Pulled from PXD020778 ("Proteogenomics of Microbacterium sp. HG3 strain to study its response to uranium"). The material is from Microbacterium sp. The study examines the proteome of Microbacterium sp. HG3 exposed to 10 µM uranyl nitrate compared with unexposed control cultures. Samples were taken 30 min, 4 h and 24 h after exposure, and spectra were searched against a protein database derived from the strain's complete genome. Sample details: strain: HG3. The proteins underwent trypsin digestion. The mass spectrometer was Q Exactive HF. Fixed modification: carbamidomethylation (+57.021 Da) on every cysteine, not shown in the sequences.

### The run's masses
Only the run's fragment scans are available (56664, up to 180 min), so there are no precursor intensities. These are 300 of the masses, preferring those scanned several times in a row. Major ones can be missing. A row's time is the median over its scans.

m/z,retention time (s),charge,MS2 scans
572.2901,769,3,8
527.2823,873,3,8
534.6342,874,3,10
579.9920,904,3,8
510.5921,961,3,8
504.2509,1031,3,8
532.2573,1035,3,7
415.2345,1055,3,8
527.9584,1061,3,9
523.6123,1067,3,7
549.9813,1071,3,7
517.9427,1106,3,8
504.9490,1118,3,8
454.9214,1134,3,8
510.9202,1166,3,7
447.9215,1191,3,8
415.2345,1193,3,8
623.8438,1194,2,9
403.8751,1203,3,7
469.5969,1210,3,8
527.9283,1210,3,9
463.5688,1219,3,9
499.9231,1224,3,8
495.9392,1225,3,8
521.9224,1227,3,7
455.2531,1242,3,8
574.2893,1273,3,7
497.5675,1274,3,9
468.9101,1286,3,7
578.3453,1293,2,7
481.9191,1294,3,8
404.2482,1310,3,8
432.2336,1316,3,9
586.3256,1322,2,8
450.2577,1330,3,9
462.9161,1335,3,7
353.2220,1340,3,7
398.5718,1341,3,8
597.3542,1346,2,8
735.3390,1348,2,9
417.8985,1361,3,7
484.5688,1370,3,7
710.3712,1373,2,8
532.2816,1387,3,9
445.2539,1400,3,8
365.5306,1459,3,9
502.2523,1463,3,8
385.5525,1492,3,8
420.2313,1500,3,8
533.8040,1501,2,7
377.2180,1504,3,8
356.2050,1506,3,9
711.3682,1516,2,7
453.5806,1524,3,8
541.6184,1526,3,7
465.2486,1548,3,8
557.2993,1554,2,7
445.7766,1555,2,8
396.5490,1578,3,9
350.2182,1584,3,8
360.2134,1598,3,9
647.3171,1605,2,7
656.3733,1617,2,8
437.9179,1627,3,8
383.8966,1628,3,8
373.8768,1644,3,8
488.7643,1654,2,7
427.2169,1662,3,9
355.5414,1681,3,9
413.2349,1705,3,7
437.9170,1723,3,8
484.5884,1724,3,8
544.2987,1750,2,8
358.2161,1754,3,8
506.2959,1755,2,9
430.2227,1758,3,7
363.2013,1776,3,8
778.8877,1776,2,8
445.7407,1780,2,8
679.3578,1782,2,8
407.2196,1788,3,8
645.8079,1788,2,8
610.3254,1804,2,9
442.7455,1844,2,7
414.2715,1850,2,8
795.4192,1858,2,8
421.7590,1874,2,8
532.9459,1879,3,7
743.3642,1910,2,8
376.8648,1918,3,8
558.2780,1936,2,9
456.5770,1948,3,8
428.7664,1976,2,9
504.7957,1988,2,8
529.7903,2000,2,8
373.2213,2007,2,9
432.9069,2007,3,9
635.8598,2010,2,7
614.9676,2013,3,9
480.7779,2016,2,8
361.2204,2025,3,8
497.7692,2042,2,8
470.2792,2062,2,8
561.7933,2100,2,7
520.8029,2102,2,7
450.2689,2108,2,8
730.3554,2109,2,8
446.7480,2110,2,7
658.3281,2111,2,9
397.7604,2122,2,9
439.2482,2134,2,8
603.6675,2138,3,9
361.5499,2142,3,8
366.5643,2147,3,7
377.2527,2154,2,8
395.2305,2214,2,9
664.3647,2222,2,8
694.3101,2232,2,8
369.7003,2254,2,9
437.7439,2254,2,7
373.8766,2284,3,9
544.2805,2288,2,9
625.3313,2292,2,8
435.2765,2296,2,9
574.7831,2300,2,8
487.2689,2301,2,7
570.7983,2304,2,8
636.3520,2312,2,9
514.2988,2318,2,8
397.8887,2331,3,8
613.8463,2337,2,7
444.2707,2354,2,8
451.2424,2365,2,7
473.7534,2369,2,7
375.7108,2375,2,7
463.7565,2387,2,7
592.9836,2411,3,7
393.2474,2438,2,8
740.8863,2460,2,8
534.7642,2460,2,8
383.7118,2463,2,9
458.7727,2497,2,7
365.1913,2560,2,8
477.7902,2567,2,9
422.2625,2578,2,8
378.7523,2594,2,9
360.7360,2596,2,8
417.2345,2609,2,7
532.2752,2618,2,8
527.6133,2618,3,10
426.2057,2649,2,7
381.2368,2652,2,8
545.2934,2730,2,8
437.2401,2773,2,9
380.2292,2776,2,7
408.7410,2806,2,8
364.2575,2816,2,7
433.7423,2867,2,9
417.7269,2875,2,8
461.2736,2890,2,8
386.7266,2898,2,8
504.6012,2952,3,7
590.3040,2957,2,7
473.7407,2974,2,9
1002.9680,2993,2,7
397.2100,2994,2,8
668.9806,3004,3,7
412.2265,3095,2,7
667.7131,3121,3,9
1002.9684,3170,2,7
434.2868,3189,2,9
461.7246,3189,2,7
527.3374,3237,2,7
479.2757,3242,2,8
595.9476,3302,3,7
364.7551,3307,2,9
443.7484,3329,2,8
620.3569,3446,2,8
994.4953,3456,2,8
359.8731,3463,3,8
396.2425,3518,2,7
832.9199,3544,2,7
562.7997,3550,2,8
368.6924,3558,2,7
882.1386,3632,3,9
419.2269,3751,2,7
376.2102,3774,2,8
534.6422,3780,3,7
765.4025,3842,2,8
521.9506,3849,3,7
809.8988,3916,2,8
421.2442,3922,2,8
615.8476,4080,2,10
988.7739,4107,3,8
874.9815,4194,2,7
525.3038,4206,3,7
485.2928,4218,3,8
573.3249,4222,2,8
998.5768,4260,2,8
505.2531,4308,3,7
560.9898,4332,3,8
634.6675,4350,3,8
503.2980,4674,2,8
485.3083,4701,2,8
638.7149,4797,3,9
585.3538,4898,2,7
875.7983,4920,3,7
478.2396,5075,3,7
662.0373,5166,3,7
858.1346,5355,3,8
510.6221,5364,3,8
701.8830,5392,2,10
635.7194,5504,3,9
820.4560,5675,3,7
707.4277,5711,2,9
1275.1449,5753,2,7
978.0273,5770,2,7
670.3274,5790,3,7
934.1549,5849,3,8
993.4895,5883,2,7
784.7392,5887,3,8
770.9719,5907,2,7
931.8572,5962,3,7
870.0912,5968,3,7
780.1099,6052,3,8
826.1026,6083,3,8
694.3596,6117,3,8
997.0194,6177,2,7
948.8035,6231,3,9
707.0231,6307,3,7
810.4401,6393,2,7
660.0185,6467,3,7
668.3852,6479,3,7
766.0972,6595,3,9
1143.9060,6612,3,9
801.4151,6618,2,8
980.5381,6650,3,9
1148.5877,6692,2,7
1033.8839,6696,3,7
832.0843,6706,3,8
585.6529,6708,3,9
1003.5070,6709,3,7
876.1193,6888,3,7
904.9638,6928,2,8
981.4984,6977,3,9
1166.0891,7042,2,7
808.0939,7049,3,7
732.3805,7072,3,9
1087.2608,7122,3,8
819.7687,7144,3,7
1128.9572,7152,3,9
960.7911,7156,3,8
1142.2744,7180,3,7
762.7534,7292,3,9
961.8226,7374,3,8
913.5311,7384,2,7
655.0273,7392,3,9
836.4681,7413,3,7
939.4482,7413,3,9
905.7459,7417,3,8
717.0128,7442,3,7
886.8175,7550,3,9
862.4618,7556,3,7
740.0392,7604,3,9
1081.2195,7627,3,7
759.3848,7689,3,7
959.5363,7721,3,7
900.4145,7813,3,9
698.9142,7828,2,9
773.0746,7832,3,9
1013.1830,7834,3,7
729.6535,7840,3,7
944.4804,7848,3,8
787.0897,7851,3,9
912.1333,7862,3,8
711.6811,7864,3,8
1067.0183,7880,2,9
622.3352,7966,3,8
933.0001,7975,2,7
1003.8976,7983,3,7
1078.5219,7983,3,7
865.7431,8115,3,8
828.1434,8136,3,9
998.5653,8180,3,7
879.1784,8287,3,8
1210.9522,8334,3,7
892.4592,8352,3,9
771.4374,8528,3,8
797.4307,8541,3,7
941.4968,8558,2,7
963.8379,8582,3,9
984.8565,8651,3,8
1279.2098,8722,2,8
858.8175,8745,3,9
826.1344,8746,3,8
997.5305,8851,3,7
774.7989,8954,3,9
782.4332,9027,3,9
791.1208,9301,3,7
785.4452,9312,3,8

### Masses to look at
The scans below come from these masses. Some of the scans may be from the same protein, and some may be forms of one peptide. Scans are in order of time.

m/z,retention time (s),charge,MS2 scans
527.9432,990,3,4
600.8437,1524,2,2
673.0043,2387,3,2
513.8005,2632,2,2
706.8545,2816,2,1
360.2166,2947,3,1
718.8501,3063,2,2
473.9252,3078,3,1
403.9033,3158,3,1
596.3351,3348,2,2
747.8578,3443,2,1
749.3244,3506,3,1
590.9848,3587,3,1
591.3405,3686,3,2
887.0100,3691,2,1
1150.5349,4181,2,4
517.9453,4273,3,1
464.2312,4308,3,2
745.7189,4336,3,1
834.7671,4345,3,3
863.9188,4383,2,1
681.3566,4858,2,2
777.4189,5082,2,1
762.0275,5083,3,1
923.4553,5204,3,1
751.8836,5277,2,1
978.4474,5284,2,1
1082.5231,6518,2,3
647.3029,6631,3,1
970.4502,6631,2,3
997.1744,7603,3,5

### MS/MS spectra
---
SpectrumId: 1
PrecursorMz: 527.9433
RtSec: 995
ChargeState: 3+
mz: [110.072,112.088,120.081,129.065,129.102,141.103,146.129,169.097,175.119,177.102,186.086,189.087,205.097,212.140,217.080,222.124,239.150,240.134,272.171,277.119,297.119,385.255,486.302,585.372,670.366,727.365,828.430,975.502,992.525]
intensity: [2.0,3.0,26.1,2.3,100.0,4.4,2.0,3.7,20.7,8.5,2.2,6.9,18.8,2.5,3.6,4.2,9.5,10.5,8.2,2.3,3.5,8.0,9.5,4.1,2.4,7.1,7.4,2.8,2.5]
Candidate: KQGFEFGTTTGRPR (90%)
From: Adenylosuccinate synthase (NMQ05_00465, A0ACD4B5X1, Microbacterium maritypicum)
What each peak is: 112.088 [R-NH3 immonium], 120.081 [b2-H2O^2], 175.119 [y1], 222.124 [b4-H2O^2], 239.150 [b2-H2O], 240.134 [b2-NH3], 272.171 [y2], 670.366 [y6-NH3], 727.365 [y13^2], 828.430 [y8-NH3], 975.502 [y9-NH3], 992.525 [y9]

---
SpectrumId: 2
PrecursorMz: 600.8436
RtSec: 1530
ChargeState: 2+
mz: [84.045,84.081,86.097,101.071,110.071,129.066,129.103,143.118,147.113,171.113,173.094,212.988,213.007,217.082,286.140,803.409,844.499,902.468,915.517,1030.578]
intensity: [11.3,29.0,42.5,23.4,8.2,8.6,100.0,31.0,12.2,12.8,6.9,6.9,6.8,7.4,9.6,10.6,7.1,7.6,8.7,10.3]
Candidate: AVKVDAIEVEK (90%)
What each peak is: 84.045 [E-H2O immonium], 84.081 [K-NH3 immonium], 86.097 [L/I immonium], 129.103 [y1-H2O], 143.118 [a2], 147.113 [y1], 171.113 [b2], 286.140 [int(VDA)], 803.409 [y7], 902.468 [y8], 1030.578 [y9]

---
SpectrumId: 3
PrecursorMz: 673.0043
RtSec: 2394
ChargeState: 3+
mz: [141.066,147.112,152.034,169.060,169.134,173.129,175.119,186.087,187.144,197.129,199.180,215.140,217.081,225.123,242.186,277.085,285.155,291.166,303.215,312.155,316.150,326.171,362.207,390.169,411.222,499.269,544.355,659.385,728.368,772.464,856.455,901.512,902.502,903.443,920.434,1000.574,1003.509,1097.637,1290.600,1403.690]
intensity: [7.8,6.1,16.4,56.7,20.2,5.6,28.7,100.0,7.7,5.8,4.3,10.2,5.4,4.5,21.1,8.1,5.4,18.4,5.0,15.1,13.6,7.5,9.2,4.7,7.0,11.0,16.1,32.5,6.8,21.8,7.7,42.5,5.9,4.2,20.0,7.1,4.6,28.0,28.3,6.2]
Candidate: GQVDTLLGDDFKTQHASGK (99%)
From: WXG100 family type VII secretion target (MLI01_16300, A0A4Y4B7P8, Microbacterium maritypicum)
What each peak is: 147.112 [y1], 169.060 [b2-NH3], 186.087 [b2], 187.144 [int(TL-CO)], 197.129 [int(TL-H2O)], 215.140 [int(TL)], 217.081 [int(DT)], 285.155 [b3], 291.166 [y3], 316.150 [int(VDT)], 362.207 [y4], 499.269 [y5], 728.368 [y7], 856.455 [y8], 1290.600 [y12], 1403.690 [y13]

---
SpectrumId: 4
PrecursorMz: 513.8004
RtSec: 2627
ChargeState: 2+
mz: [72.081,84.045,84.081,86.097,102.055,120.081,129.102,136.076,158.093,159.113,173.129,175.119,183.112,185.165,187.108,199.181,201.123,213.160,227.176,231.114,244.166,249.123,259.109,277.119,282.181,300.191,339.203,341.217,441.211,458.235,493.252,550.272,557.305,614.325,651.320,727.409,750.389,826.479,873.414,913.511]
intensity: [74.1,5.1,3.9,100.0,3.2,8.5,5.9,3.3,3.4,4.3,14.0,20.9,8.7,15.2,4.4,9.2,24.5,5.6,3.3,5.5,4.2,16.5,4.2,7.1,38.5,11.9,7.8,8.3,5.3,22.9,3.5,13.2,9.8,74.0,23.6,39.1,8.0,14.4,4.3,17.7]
Candidate: ISVIGVGPER (99%)
From: Adenylosuccinate synthase (NMQ05_00465, A0ACD4B5X1, Microbacterium maritypicum)
What each peak is: 72.081 [V immonium], 84.045 [E-H2O immonium], 86.097 [L/I immonium], 102.055 [E immonium], 158.093 [y1-NH3], 159.113 [int(SV-CO)], 173.129 [a2], 175.119 [y1], 183.112 [b2-H2O], 185.165 [int(VI-CO)], 187.108 [int(SV)], 201.123 [b2], 213.160 [int(VI)], 282.181 [b3-H2O], 300.191 [b3], 441.211 [y4-NH3], 458.235 [y4], 557.305 [y5], 614.325 [y6], 727.409 [y7], 826.479 [y8], 913.511 [y9]

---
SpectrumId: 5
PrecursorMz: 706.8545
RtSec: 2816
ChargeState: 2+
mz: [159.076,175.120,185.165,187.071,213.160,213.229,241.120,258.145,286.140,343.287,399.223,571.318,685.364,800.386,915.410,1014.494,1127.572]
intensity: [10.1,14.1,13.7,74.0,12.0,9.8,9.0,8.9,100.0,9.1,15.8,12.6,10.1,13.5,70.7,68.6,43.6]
Candidate: DAVLVDDNPEAVR (99%)
From: Methyltransferase (MLI01_22700, A0A4Y4B6A7, Microbacterium maritypicum)
What each peak is: 159.076 [a2], 175.120 [y1], 185.165 [int(VL-CO)], 187.071 [b2], 213.160 [int(VL)], 258.145 [a3], 286.140 [b3], 399.223 [b4], 571.318 [y5], 685.364 [y6], 800.386 [y7], 915.410 [y8], 1014.494 [y9], 1127.572 [y10]

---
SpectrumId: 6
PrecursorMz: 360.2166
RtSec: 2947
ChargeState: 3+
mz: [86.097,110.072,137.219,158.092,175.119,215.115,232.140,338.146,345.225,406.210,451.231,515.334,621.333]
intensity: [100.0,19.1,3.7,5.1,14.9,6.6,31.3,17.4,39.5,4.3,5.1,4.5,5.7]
Candidate: AEHLIGLLGR (99%)
What each peak is: 86.097 [L/I immonium], 110.072 [H immonium], 158.092 [y1-NH3], 175.119 [y1], 215.115 [y2-NH3], 232.140 [y2], 338.146 [b3], 345.225 [y3], 451.231 [b4], 515.334 [y5], 621.333 [b6]

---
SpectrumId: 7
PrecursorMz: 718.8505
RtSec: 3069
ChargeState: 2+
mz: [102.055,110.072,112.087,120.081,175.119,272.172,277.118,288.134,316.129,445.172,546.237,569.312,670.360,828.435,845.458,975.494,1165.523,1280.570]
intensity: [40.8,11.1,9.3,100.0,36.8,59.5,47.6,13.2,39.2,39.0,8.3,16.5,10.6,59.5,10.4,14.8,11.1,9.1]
Candidate: [Gln->pyro-Glu]-QGFEFGTTTGRPR (90%)
From: Adenylosuccinate synthase (NMQ05_00465, A0ACD4B5X1, Microbacterium maritypicum)
What each peak is: 102.055 [E immonium], 112.087 [R-NH3 immonium], 120.081 [F immonium], 175.119 [y1], 272.172 [y2], 277.118 [int(FE)], 288.134 [a3], 316.129 [b3], 445.172 [b4], 569.312 [y5-NH3], 670.360 [y6-NH3], 828.435 [y8-NH3], 845.458 [y8], 975.494 [y9-NH3], 1165.523 [b11]

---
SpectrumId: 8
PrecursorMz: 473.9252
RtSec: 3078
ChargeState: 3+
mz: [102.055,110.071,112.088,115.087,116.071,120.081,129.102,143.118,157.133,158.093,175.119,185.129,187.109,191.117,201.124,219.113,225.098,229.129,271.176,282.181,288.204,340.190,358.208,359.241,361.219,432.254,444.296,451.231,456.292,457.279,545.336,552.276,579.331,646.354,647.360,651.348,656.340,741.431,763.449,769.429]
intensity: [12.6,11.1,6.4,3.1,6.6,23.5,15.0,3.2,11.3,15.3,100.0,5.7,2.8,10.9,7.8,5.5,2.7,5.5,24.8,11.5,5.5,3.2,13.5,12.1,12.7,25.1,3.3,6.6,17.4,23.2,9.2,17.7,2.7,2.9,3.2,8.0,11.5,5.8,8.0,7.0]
Candidate: RLEAEGLVTFER (90%)
From: GntR family transcriptional regulator (F6W70_14580, A0AAD3X1N3, Microbacterium maritypicum)
What each peak is: 102.055 [E immonium], 112.088 [R-NH3 immonium], 120.081 [F immonium], 158.093 [y1-NH3], 175.119 [y1], 191.117 [b3-H2O^2], 201.124 [int(VT)], 451.231 [y3], 552.276 [y4], 651.348 [y5], 656.340 [b6], 741.431 [a7], 769.429 [b7]

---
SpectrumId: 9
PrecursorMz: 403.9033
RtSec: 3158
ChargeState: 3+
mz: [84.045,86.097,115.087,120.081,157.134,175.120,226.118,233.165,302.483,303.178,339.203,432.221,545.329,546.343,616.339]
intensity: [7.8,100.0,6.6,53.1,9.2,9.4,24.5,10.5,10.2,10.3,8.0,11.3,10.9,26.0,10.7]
Candidate: IAPQLAALEQR (90%)
What each peak is: 84.045 [E-H2O immonium], 86.097 [L/I immonium], 157.134 [a2], 175.120 [y1], 226.118 [int(PQ)], 303.178 [y2], 339.203 [int(PQL)], 432.221 [y3], 616.339 [y5]

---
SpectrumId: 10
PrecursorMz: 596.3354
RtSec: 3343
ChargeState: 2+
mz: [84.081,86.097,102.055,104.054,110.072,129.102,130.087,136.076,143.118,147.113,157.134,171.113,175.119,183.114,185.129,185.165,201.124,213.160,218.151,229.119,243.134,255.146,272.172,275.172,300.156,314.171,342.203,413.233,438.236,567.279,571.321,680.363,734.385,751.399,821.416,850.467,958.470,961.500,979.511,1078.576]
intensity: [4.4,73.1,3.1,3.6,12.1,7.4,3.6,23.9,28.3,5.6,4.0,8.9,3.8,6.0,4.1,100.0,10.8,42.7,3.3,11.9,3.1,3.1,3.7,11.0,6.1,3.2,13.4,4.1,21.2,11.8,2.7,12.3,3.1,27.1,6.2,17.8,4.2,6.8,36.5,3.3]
Candidate: LVEVALEYGAK (99%)
From: 4-hydroxy-3-methylbut-2-enyl diphosphate reductase (ispH, A0AAJ5SHI0, Microbacterium maritypicum)
What each peak is: 84.081 [K-NH3 immonium], 86.097 [L/I immonium], 102.055 [E immonium], 129.102 [y1-H2O], 130.087 [y1-NH3], 136.076 [Y immonium], 147.113 [y1], 157.134 [int(AL-CO)], 185.129 [int(AL)], 185.165 [a2], 201.124 [y2-NH3], 213.160 [b2], 218.151 [y2], 229.119 [int(VE)], 243.134 [int(LE)], 275.172 [y3], 300.156 [int(EVA)], 314.171 [int(ALE)], 342.203 [b3], 438.236 [y4], 567.279 [y5], 680.363 [y6], 751.399 [y7], 850.467 [y8], 961.500 [y9-H2O], 979.511 [y9], 1078.576 [y10]
Likely also present: AVYSMEFHSYAEVPR (3+), giving 171.113 [b2], 175.119 [y1], 272.172 [y2], 571.321 [y5], 734.385 [y6], 821.416 [y7], 958.470 [y8]

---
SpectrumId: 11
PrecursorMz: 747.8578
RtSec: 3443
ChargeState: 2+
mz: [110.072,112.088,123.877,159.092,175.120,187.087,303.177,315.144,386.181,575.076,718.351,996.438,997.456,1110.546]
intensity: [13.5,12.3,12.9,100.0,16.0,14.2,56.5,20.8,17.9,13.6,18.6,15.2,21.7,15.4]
Candidate: GAWALYDGTAADQR (90%)
What each peak is: 112.088 [R-NH3 immonium], 159.092 [W immonium], 175.120 [y1], 303.177 [y2], 315.144 [b3], 386.181 [b4], 718.351 [y7], 996.438 [y9]

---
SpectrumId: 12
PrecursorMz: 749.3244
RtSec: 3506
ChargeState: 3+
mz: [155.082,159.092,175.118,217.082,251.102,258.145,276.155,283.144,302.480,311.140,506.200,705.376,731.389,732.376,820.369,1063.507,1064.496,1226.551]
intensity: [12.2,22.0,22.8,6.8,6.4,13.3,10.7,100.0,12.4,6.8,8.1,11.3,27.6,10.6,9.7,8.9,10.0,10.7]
Candidate: FYDTGSYWYDKSNIDDEK (90%)
What each peak is: 159.092 [W immonium], 217.082 [int(DT)], 251.102 [int(SY)], 258.145 [y2-H2O], 276.155 [y2], 283.144 [a2], 311.140 [b2], 506.200 [y4], 820.369 [y7], 1063.507 [y9], 1226.551 [y10]

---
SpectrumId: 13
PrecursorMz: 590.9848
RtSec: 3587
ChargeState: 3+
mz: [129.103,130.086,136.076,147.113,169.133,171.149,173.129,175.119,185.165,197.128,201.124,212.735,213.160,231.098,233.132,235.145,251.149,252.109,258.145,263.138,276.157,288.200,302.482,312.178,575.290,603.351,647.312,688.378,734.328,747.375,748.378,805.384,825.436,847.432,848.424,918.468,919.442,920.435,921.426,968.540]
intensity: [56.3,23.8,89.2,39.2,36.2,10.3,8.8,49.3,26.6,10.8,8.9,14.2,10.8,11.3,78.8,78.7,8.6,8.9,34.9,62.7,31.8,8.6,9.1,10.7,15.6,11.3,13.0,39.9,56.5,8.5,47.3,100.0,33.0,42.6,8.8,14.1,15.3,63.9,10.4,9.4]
Candidate: [Gln->pyro-Glu]-QIVHNIHVVTELEEK (99%)
From: 4-hydroxy-3-methylbut-2-enyl diphosphate reductase (ispH, A0AAJ5SHI0, Microbacterium maritypicum)
What each peak is: 129.103 [y1-H2O], 130.086 [y1-NH3], 147.113 [y1], 197.128 [a2], 258.145 [y2-H2O], 276.157 [y2], 575.290 [b5], 688.378 [b6], 748.378 [y6], 825.436 [b7], 847.432 [y7]

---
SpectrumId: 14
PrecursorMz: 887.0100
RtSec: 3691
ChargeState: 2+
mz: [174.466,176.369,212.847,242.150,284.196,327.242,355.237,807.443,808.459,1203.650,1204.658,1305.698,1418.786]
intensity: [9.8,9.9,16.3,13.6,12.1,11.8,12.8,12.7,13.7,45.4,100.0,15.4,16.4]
Candidate: LGIALTPLDAPHQGLQK picked at isotope +1 (90%)
What each peak is: 242.150 [int(GIA)], 284.196 [b3], 355.237 [b4], 807.443 [y7], 1203.650 [y11], 1204.658 [y11 isotope]

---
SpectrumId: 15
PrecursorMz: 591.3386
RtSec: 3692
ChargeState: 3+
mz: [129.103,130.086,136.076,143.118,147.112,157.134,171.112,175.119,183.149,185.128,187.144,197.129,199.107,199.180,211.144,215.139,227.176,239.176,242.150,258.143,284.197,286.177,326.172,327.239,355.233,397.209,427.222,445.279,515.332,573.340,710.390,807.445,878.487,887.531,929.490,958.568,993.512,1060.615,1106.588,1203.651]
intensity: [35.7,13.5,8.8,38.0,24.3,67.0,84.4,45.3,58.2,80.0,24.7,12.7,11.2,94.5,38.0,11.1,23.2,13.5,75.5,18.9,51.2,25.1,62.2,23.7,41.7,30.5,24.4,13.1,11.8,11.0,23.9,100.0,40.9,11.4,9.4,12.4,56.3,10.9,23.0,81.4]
Candidate: LGIALTPLDAPHQGLQK (99%)
What each peak is: 129.103 [y1-H2O], 130.086 [y1-NH3], 143.118 [a2], 147.112 [y1], 157.134 [int(IA-CO)], 171.112 [b2], 183.149 [int(PL-CO)], 185.128 [int(IA)], 187.144 [int(LT-CO)], 197.129 [int(LT-H2O)], 199.107 [int(TP)], 211.144 [int(PL)], 215.139 [int(LT)], 242.150 [int(LQ)], 258.143 [y2-NH3], 284.197 [b3], 286.177 [int(ALT)], 326.172 [int(PLD)], 327.239 [a4], 355.233 [b4], 397.209 [int(PLDA)], 427.222 [int(TPLD)], 445.279 [y4], 573.340 [y5], 710.390 [y6], 807.445 [y7], 878.487 [y8], 993.512 [y9], 1106.588 [y10], 1203.651 [y11]

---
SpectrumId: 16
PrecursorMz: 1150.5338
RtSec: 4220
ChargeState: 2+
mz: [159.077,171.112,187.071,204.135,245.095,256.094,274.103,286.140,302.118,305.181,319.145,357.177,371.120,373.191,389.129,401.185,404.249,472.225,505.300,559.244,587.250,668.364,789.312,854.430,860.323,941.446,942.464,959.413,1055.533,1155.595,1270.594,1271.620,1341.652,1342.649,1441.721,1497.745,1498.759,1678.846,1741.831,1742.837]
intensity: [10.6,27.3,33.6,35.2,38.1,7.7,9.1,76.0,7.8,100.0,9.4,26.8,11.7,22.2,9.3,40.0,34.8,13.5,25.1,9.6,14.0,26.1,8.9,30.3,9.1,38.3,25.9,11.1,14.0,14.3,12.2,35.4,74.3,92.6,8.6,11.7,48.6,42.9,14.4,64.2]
Candidate: AVDASDPM[Oxidation]GVADTLSGEYTVTGK (99%)
What each peak is: 159.077 [int(AS)], 171.112 [b2], 187.071 [int(DA)], 204.135 [y2], 245.095 [int(PM[Oxidation])], 256.094 [int(DAS-H2O)], 274.103 [int(DAS)], 286.140 [b3], 302.118 [int(PM[Oxidation]G)], 305.181 [y3], 357.177 [b4], 389.129 [int(DASD)], 401.185 [int(PM[Oxidation]GV)], 404.249 [y4], 472.225 [int(PM[Oxidation]GVA)], 505.300 [y5], 559.244 [b6], 587.250 [int(PM[Oxidation]GVAD)], 668.364 [y6], 854.430 [y8], 941.446 [y9], 959.413 [b10], 1155.595 [y11], 1341.652 [y13], 1342.649 [y13 isotope], 1497.745 [y15], 1741.831 [y17]

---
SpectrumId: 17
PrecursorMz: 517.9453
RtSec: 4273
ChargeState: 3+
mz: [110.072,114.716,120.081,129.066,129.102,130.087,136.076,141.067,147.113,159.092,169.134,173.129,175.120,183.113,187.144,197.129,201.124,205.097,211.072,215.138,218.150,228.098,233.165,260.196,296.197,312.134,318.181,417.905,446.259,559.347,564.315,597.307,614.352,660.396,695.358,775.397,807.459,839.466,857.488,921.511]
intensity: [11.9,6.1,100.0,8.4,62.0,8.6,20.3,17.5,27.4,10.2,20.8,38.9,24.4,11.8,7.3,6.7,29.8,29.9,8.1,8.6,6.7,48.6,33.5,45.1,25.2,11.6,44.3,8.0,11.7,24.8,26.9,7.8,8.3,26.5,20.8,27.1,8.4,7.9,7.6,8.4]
Candidate: KAISDVATAMFLER (90%)
What each peak is: 120.081 [F immonium], 175.120 [y1], 183.113 [b2-NH3], 296.197 [b3-NH3], 564.315 [y4], 614.352 [b6], 695.358 [y5], 839.466 [b9-H2O]

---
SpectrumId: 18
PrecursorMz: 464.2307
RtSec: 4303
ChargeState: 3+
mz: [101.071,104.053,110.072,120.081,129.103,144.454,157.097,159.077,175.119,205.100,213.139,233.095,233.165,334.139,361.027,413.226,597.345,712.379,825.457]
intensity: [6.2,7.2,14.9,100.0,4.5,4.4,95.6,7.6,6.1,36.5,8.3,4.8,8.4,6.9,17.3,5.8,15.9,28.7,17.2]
Candidate: TMDAFLDALHTR (99%)
From: GntR family transcriptional regulator (F6W70_14580, A0AAD3X1N3, Microbacterium maritypicum)
What each peak is: 104.053 [M immonium], 110.072 [H immonium], 120.081 [F immonium], 175.119 [y1], 205.100 [a2], 233.095 [b2], 334.139 [int(DAF)], 413.226 [y3], 597.345 [y5], 712.379 [y6], 825.457 [y7]

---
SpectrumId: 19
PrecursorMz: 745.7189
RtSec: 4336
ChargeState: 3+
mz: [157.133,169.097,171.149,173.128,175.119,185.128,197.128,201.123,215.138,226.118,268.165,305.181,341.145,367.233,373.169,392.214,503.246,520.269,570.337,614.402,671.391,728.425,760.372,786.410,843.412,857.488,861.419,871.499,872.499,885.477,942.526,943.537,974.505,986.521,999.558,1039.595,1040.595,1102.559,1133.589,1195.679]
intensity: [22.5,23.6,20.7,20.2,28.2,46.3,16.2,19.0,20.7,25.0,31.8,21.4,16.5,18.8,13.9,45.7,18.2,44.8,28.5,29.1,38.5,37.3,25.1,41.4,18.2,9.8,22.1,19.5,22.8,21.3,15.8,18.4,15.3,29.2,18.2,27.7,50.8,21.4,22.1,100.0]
Candidate: RAAAAGFDTLQFTVDTPVAGAR (90%)
What each peak is: 175.119 [y1], 268.165 [int(PVA)], 570.337 [y6], 671.391 [y7], 760.372 [b8], 786.410 [y8], 843.412 [b9-H2O], 861.419 [b9], 885.477 [y9], 974.505 [b10], 986.521 [y10], 1102.559 [b11], 1133.589 [y11]

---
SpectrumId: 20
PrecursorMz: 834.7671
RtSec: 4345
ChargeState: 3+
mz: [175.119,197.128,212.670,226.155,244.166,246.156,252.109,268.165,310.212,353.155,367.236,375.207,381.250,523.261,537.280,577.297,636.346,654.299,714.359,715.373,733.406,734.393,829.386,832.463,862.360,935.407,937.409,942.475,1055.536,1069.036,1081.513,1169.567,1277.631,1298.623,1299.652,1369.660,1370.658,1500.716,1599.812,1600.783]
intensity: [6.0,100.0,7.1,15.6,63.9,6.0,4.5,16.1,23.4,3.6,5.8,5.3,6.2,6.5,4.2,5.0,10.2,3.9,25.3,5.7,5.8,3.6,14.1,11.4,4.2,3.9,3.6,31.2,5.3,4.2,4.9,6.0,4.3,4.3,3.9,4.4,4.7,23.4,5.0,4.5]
Candidate: GIPVIATNHVMAENILDHTTMPK (99%)
From: D-inositol 3-phosphate glycosyltransferase (F6W70_00955, A0AAD3X2S0, Microbacterium maritypicum)
What each peak is: 197.128 [int(PV)], 226.155 [y2-H2O], 244.166 [y2], 252.109 [int(NH)], 268.165 [b3], 310.212 [int(IPV)], 353.155 [int(TNH)], 367.236 [b4], 375.207 [y3], 381.250 [int(PVIA)], 577.297 [y5], 714.359 [y6], 715.373 [b14-H2O^2], 829.386 [y7], 942.475 [y8], 1055.536 [y9], 1169.567 [b22-H2O^2], 1298.623 [y11], 1369.660 [y12], 1370.658 [y12 isotope], 1500.716 [y13], 1599.812 [y14]

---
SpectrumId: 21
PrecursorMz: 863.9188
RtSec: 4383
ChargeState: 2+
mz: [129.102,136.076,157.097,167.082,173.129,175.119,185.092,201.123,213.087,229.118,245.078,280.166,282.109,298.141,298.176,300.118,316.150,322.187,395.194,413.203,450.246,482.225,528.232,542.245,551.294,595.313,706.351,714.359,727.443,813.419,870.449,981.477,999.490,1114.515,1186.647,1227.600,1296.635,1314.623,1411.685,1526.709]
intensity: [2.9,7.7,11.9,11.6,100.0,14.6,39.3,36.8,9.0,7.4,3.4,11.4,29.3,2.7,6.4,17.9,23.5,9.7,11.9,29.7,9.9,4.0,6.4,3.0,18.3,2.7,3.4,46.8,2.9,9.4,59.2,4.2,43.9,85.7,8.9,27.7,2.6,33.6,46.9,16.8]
Candidate: SIDPSLDEGVYTQFR (99%)
What each peak is: 129.102 [int(GV-CO)], 136.076 [Y immonium], 157.097 [int(GV)], 167.082 [int(PS-H2O)], 173.129 [a2], 175.119 [y1], 185.092 [int(PS)], 201.123 [b2], 213.087 [int(DP)], 229.118 [int(ID)], 245.078 [int(DE)], 280.166 [int(PSL-H2O)], 282.109 [int(DPS-H2O)], 298.141 [b3-H2O], 298.176 [int(PSL)], 300.118 [int(DPS)], 316.150 [b3], 322.187 [y2], 395.194 [b4-H2O], 413.203 [b4], 450.246 [y3], 482.225 [b5-H2O], 542.245 [int(PSLDE)], 551.294 [y4], 595.313 [b6-H2O], 706.351 [y12^2], 714.359 [y5], 813.419 [y6], 870.449 [y7], 981.477 [y8-H2O], 999.490 [y8], 1114.515 [y9], 1227.600 [y10], 1314.623 [y11], 1411.685 [y12], 1526.709 [y13]

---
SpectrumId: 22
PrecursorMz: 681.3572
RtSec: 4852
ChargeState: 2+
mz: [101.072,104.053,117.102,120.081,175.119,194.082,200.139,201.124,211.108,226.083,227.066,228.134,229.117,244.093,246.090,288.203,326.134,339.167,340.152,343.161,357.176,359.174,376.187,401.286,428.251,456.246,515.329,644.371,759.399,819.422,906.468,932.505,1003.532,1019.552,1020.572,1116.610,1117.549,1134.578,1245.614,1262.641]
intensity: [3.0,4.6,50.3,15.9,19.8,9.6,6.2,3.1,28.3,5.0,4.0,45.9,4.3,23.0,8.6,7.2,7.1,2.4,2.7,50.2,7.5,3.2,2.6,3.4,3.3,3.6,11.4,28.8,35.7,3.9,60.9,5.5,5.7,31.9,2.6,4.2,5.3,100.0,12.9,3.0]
Candidate: VQDLFDENILR (50%); VQDIFDENILR (50%)
The I/L forms fit the peaks equally well.
From: Adenylosuccinate synthase (NMQ05_00465, A0ACD4B5X1, Microbacterium maritypicum)
What each peak is under the best match: 101.072 [Q immonium], 120.081 [F immonium], 175.119 [y1], 200.139 [a2], 201.124 [int(DL-CO)], 211.108 [b2-NH3], 228.134 [b2], 229.117 [int(DL)], 244.093 [int(QD)], 288.203 [y2], 326.134 [b3-NH3], 343.161 [b3], 357.176 [int(QDL)], 376.187 [int(DLF)], 401.286 [y3], 428.251 [a4], 456.246 [b4], 515.329 [y4], 644.371 [y5], 759.399 [y6], 906.468 [y7], 1019.552 [y8], 1117.549 [y9-NH3], 1134.578 [y9], 1245.614 [y10-NH3], 1262.641 [y10]

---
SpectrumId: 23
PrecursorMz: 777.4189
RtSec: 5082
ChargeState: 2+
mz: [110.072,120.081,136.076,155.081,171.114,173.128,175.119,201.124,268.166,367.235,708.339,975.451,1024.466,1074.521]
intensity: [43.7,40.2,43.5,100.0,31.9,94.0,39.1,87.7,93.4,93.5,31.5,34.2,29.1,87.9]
Candidate: PGIVIVGVQWGDEGK (90%)
From: Adenylosuccinate synthase (NMQ05_00465, A0ACD4B5X1, Microbacterium maritypicum)
What each peak is: 155.081 [b2], 171.114 [int(GI)], 268.166 [b3], 367.235 [b4], 975.451 [y9], 1074.521 [y10]

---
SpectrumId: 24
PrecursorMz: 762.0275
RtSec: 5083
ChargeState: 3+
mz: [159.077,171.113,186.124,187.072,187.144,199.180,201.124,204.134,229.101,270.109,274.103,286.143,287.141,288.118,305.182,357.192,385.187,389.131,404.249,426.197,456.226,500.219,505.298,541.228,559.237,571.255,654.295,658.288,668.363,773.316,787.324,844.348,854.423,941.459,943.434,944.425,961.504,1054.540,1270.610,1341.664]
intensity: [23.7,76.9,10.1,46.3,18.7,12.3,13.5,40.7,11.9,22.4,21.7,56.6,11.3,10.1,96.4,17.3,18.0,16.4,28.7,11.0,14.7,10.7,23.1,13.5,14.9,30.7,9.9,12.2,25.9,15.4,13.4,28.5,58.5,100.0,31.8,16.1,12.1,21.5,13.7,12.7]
Compared with scan 16, the neutral mass is about 15.99 Da lighter. The peaks in common include that scan's y2, y3, y4, y5, y6, y8, y9 and y13. Shifted by that mass: that scan's b10 to 943.434.
Candidate: AVDASDPMGVADTLSGEYTVTGK (99%)
What each peak is: 159.077 [int(AS)], 171.113 [b2], 186.124 [y2-H2O], 187.072 [int(DA)], 201.124 [int(LS)], 204.134 [y2], 229.101 [int(PM)], 270.109 [int(ADT-H2O)], 274.103 [int(DAS)], 286.143 [b3], 288.118 [int(ADT)], 305.182 [y3], 385.187 [int(PMGV)], 389.131 [int(DASD)], 404.249 [y4], 426.197 [b5-H2O], 456.226 [int(PMGVA)], 505.298 [y5], 541.228 [b6-H2O], 559.237 [b6], 571.255 [int(PMGVAD)], 668.363 [y6], 787.324 [b8], 844.348 [b9], 854.423 [y8], 941.459 [y9], 943.434 [b10], 1054.540 [y10], 1270.610 [y12], 1341.664 [y13]

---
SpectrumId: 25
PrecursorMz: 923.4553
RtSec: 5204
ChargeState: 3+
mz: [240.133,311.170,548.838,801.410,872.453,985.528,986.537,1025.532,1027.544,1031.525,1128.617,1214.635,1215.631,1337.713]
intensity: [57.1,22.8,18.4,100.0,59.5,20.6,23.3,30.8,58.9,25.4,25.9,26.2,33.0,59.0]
Candidate: TFGTPHGSGGPGSGANAVSAALAPFMPGPR picked at isotope +2 (55%); other (45%)
What each peak is: 801.410 [y7], 872.453 [y8], 985.528 [y9], 986.537 [y9 isotope], 1214.635 [y12], 1215.631 [y12 isotope]

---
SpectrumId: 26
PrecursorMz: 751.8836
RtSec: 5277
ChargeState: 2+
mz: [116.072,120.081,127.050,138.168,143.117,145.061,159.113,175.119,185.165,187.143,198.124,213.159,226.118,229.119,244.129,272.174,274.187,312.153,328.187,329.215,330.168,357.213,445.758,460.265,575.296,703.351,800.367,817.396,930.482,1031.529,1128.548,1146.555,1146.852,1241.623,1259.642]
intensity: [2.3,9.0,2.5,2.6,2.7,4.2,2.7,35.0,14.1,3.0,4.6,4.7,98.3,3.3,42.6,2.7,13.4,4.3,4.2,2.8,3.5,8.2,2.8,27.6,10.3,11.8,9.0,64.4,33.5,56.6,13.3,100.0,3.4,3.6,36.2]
Candidate: GSVLDTLNQDWVR (80%); GSVIDTLNQDWVR (15%)
The I/L forms fit the peaks equally well.
From: Peptide ABC transporter (dppB, A0A4Y4B536, Microbacterium maritypicum)
What each peak is under the best match: 127.050 [b2-H2O], 145.061 [b2], 175.119 [y1], 185.165 [int(VL-CO)], 213.159 [int(VL)], 226.118 [b3-H2O], 229.119 [int(LD)], 244.129 [b3], 274.187 [y2], 312.153 [int(LDT-H2O)], 328.187 [int(VLD)], 330.168 [int(LDT)], 357.213 [b4], 460.265 [y3], 575.296 [y4], 703.351 [y5], 800.367 [y6-NH3], 817.396 [y6], 930.482 [y7], 1031.529 [y8], 1128.548 [y9-H2O], 1146.555 [y9], 1241.623 [y10-H2O], 1259.642 [y10]

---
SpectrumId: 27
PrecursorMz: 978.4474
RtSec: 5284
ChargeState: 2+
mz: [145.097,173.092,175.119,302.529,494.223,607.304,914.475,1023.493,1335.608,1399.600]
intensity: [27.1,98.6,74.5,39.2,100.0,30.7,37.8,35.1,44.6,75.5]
Candidate: TAVDGINDM[Oxidation]SESLLGMMR (90%)
From: WXG100 family type VII secretion target (MLI01_16300, A0A4Y4B7P8, Microbacterium maritypicum)
What each peak is: 145.097 [a2], 173.092 [b2], 175.119 [y1], 494.223 [y4], 607.304 [y5], 1023.493 [y9], 1335.608 [y12-CH4SO], 1399.600 [y12]

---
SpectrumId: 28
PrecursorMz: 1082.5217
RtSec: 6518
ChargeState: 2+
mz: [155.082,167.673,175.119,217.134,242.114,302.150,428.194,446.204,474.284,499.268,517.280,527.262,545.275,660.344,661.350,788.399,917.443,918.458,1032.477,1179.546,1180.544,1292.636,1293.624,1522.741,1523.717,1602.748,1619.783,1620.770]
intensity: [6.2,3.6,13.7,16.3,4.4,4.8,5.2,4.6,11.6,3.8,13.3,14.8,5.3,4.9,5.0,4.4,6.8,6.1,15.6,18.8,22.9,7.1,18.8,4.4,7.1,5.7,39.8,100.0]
Candidate: VGSGPFPTELFDEQGEWLR (99%)
From: Adenylosuccinate synthase (NMQ05_00465, A0ACD4B5X1, Microbacterium maritypicum)
What each peak is: 155.082 [int(GP)], 175.119 [y1], 242.114 [int(SGP)], 302.150 [int(GPF)], 474.284 [y3], 517.280 [a6], 527.262 [b6-H2O], 545.275 [b6], 660.344 [y5], 788.399 [y6], 917.443 [y7], 1032.477 [y8], 1179.546 [y9], 1180.544 [y9 isotope], 1292.636 [y10], 1522.741 [y12], 1602.748 [y13-NH3], 1619.783 [y13]

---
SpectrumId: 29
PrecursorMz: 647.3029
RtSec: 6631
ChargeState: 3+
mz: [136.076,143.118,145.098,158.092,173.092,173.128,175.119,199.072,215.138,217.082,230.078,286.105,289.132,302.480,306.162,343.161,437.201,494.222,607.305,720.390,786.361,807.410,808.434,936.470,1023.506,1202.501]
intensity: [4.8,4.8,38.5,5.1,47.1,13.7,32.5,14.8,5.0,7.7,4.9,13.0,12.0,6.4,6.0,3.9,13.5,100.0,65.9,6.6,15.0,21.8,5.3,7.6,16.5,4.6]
Compared with scan 27, the neutral mass is about 15.99 Da lighter. Shared peaks include that scan's b2, y1, y4, y5 and y9.
Candidate: TAVDGINDMSESLLGMMR (99%)
From: WXG100 family type VII secretion target (MLI01_16300, A0A4Y4B7P8, Microbacterium maritypicum)
What each peak is: 145.098 [a2], 158.092 [y1-NH3], 173.092 [b2], 175.119 [y1], 199.072 [int(SE-H2O)], 217.082 [int(SE)], 230.078 [int(ND)], 289.132 [y2-NH3], 306.162 [y2], 343.161 [int(IND)], 437.201 [y3], 494.222 [y4], 607.305 [y5], 720.390 [y6], 786.361 [b8], 807.410 [y7], 936.470 [y8], 1023.506 [y9], 1202.501 [b12-H2O]

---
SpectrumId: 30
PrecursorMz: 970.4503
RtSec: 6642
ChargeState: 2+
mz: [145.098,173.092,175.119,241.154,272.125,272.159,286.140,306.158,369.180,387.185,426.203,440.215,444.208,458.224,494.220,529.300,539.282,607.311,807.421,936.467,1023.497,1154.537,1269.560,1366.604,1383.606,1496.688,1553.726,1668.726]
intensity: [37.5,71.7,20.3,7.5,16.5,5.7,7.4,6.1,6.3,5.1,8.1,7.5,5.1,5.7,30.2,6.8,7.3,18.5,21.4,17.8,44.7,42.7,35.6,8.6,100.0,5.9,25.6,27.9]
Same neutral mass as scan 29, in a different charge state and at about the same time. Shared peaks include that scan's b2, y1, y2, y4, y5, y7, y8 and y9.
Candidate: TAVDGINDMSESLLGMMR (99%)
From: WXG100 family type VII secretion target (MLI01_16300, A0A4Y4B7P8, Microbacterium maritypicum)
What each peak is: 145.098 [a2], 173.092 [b2], 175.119 [y1], 272.125 [int(VDG)], 272.159 [b3], 286.140 [int(AVD)], 306.158 [y2], 369.180 [b4-H2O], 387.185 [b4], 426.203 [b5-H2O], 444.208 [b5], 494.220 [y4], 539.282 [b6-H2O], 607.311 [y5], 807.421 [y7], 936.467 [y8], 1023.497 [y9], 1154.537 [y10], 1269.560 [y11], 1383.606 [y12], 1496.688 [y13], 1553.726 [y14], 1668.726 [y15]

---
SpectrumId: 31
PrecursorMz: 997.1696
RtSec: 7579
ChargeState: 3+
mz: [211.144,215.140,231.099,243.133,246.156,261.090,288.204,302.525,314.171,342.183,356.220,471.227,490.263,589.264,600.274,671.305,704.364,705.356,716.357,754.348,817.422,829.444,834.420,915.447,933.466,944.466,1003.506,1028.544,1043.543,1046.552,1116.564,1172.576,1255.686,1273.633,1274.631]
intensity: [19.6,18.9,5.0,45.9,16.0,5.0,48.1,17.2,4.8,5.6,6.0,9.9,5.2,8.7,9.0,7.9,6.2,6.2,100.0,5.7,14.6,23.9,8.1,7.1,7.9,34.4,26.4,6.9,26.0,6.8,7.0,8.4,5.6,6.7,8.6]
Candidate: QTSFAAVEVIPLMEEATEVDIPESDIR (90%)
What each peak is: 211.144 [int(IP)], 231.099 [int(TE)], 261.090 [int(ME)], 288.204 [y2], 342.183 [int(PLM)], 471.227 [int(PLME)], 490.263 [y4], 589.264 [b6-NH3], 600.274 [int(PLMEE)], 671.305 [int(PLMEEA)], 705.356 [b7], 716.357 [y6], 829.444 [y7], 915.447 [b9-H2O], 933.466 [b9], 944.466 [y8], 1028.544 [b10-H2O], 1043.543 [y9], 1046.552 [b10], 1172.576 [y10], 1273.633 [y11], 1274.631 [y11 isotope]

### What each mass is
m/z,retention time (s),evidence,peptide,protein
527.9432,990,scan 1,KQGFEFGTTTGRPR,Adenylosuccinate synthase (A0ACD4B5X1)
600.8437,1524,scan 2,AVKVDAIEVEK,-
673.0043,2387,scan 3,GQVDTLLGDDFKTQHASGK,WXG100 family type VII secretion target (A0A4Y4B7P8)
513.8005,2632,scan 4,ISVIGVGPER,Adenylosuccinate synthase (A0ACD4B5X1)
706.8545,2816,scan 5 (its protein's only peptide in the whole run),DAVLVDDNPEAVR,Methyltransferase (A0A4Y4B6A7) (rests on one peptide)
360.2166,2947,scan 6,AEHLIGLLGR,-
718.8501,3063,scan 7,[Gln->pyro-Glu]-QGFEFGTTTGRPR,Adenylosuccinate synthase (A0ACD4B5X1)
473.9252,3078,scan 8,RLEAEGLVTFER,GntR family transcriptional regulator (A0AAD3X1N3)
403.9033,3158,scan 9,IAPQLAALEQR,-
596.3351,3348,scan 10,LVEVALEYGAK,ispH
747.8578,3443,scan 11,GAWALYDGTAADQR,-
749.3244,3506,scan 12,FYDTGSYWYDKSNIDDEK,-
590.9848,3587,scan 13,[Gln->pyro-Glu]-QIVHNIHVVTELEEK,ispH
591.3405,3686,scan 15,LGIALTPLDAPHQGLQK,-
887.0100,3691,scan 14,LGIALTPLDAPHQGLQK picked at isotope +1,-
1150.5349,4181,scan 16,AVDASDPM[Oxidation]GVADTLSGEYTVTGK,-
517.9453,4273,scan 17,KAISDVATAMFLER,-
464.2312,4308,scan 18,TMDAFLDALHTR,GntR family transcriptional regulator (A0AAD3X1N3)
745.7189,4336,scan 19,RAAAAGFDTLQFTVDTPVAGAR,-
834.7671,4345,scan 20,GIPVIATNHVMAENILDHTTMPK,D-inositol 3-phosphate glycosyltransferase (A0AAD3X2S0)
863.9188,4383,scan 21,SIDPSLDEGVYTQFR,-
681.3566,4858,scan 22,VQDLFDENILR (I or L uncertain),Adenylosuccinate synthase (A0ACD4B5X1)
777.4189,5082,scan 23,PGIVIVGVQWGDEGK,Adenylosuccinate synthase (A0ACD4B5X1)
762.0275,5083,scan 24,AVDASDPMGVADTLSGEYTVTGK,-
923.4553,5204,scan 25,TFGTPHGSGGPGSGANAVSAALAPFMPGPR picked at isotope +2 (uncertain),-
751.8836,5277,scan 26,GSVLDTLNQDWVR (I or L uncertain),dppB
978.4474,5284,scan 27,TAVDGINDM[Oxidation]SESLLGMMR,WXG100 family type VII secretion target (A0A4Y4B7P8)
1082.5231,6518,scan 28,VGSGPFPTELFDEQGEWLR,Adenylosuccinate synthase (A0ACD4B5X1)
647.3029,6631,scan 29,TAVDGINDMSESLLGMMR,WXG100 family type VII secretion target (A0A4Y4B7P8)
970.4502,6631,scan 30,TAVDGINDMSESLLGMMR,WXG100 family type VII secretion target (A0A4Y4B7P8)
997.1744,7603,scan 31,QTSFAAVEVIPLMEEATEVDIPESDIR,-

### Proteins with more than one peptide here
- Scans 1, 4, 7, 22, 23 and 28: 6 peptides of Adenylosuccinate synthase (NMQ05_00465, A0ACD4B5X1, Microbacterium maritypicum). These scans cover residues 2-16, 147-157, 272-304 and 408-417 of its 428 residues.
- Scans 3, 27, 29 and 30: 2 peptides of WXG100 family type VII secretion target (MLI01_16300, A0A4Y4B7P8, Microbacterium maritypicum). These scans cover residues 34-52 and 66-83 of its 95 residues.
- Scans 8 and 18: 2 peptides of GntR family transcriptional regulator (F6W70_14580, A0AAD3X1N3, Microbacterium maritypicum). These scans cover residues 53-64 and 207-218 of its 227 residues.
- Scans 10 and 13: 2 peptides of 4-hydroxy-3-methylbut-2-enyl diphosphate reductase (ispH, A0AAJ5SHI0, Microbacterium maritypicum). These scans cover residues 69-83 and 259-269 of its 359 residues.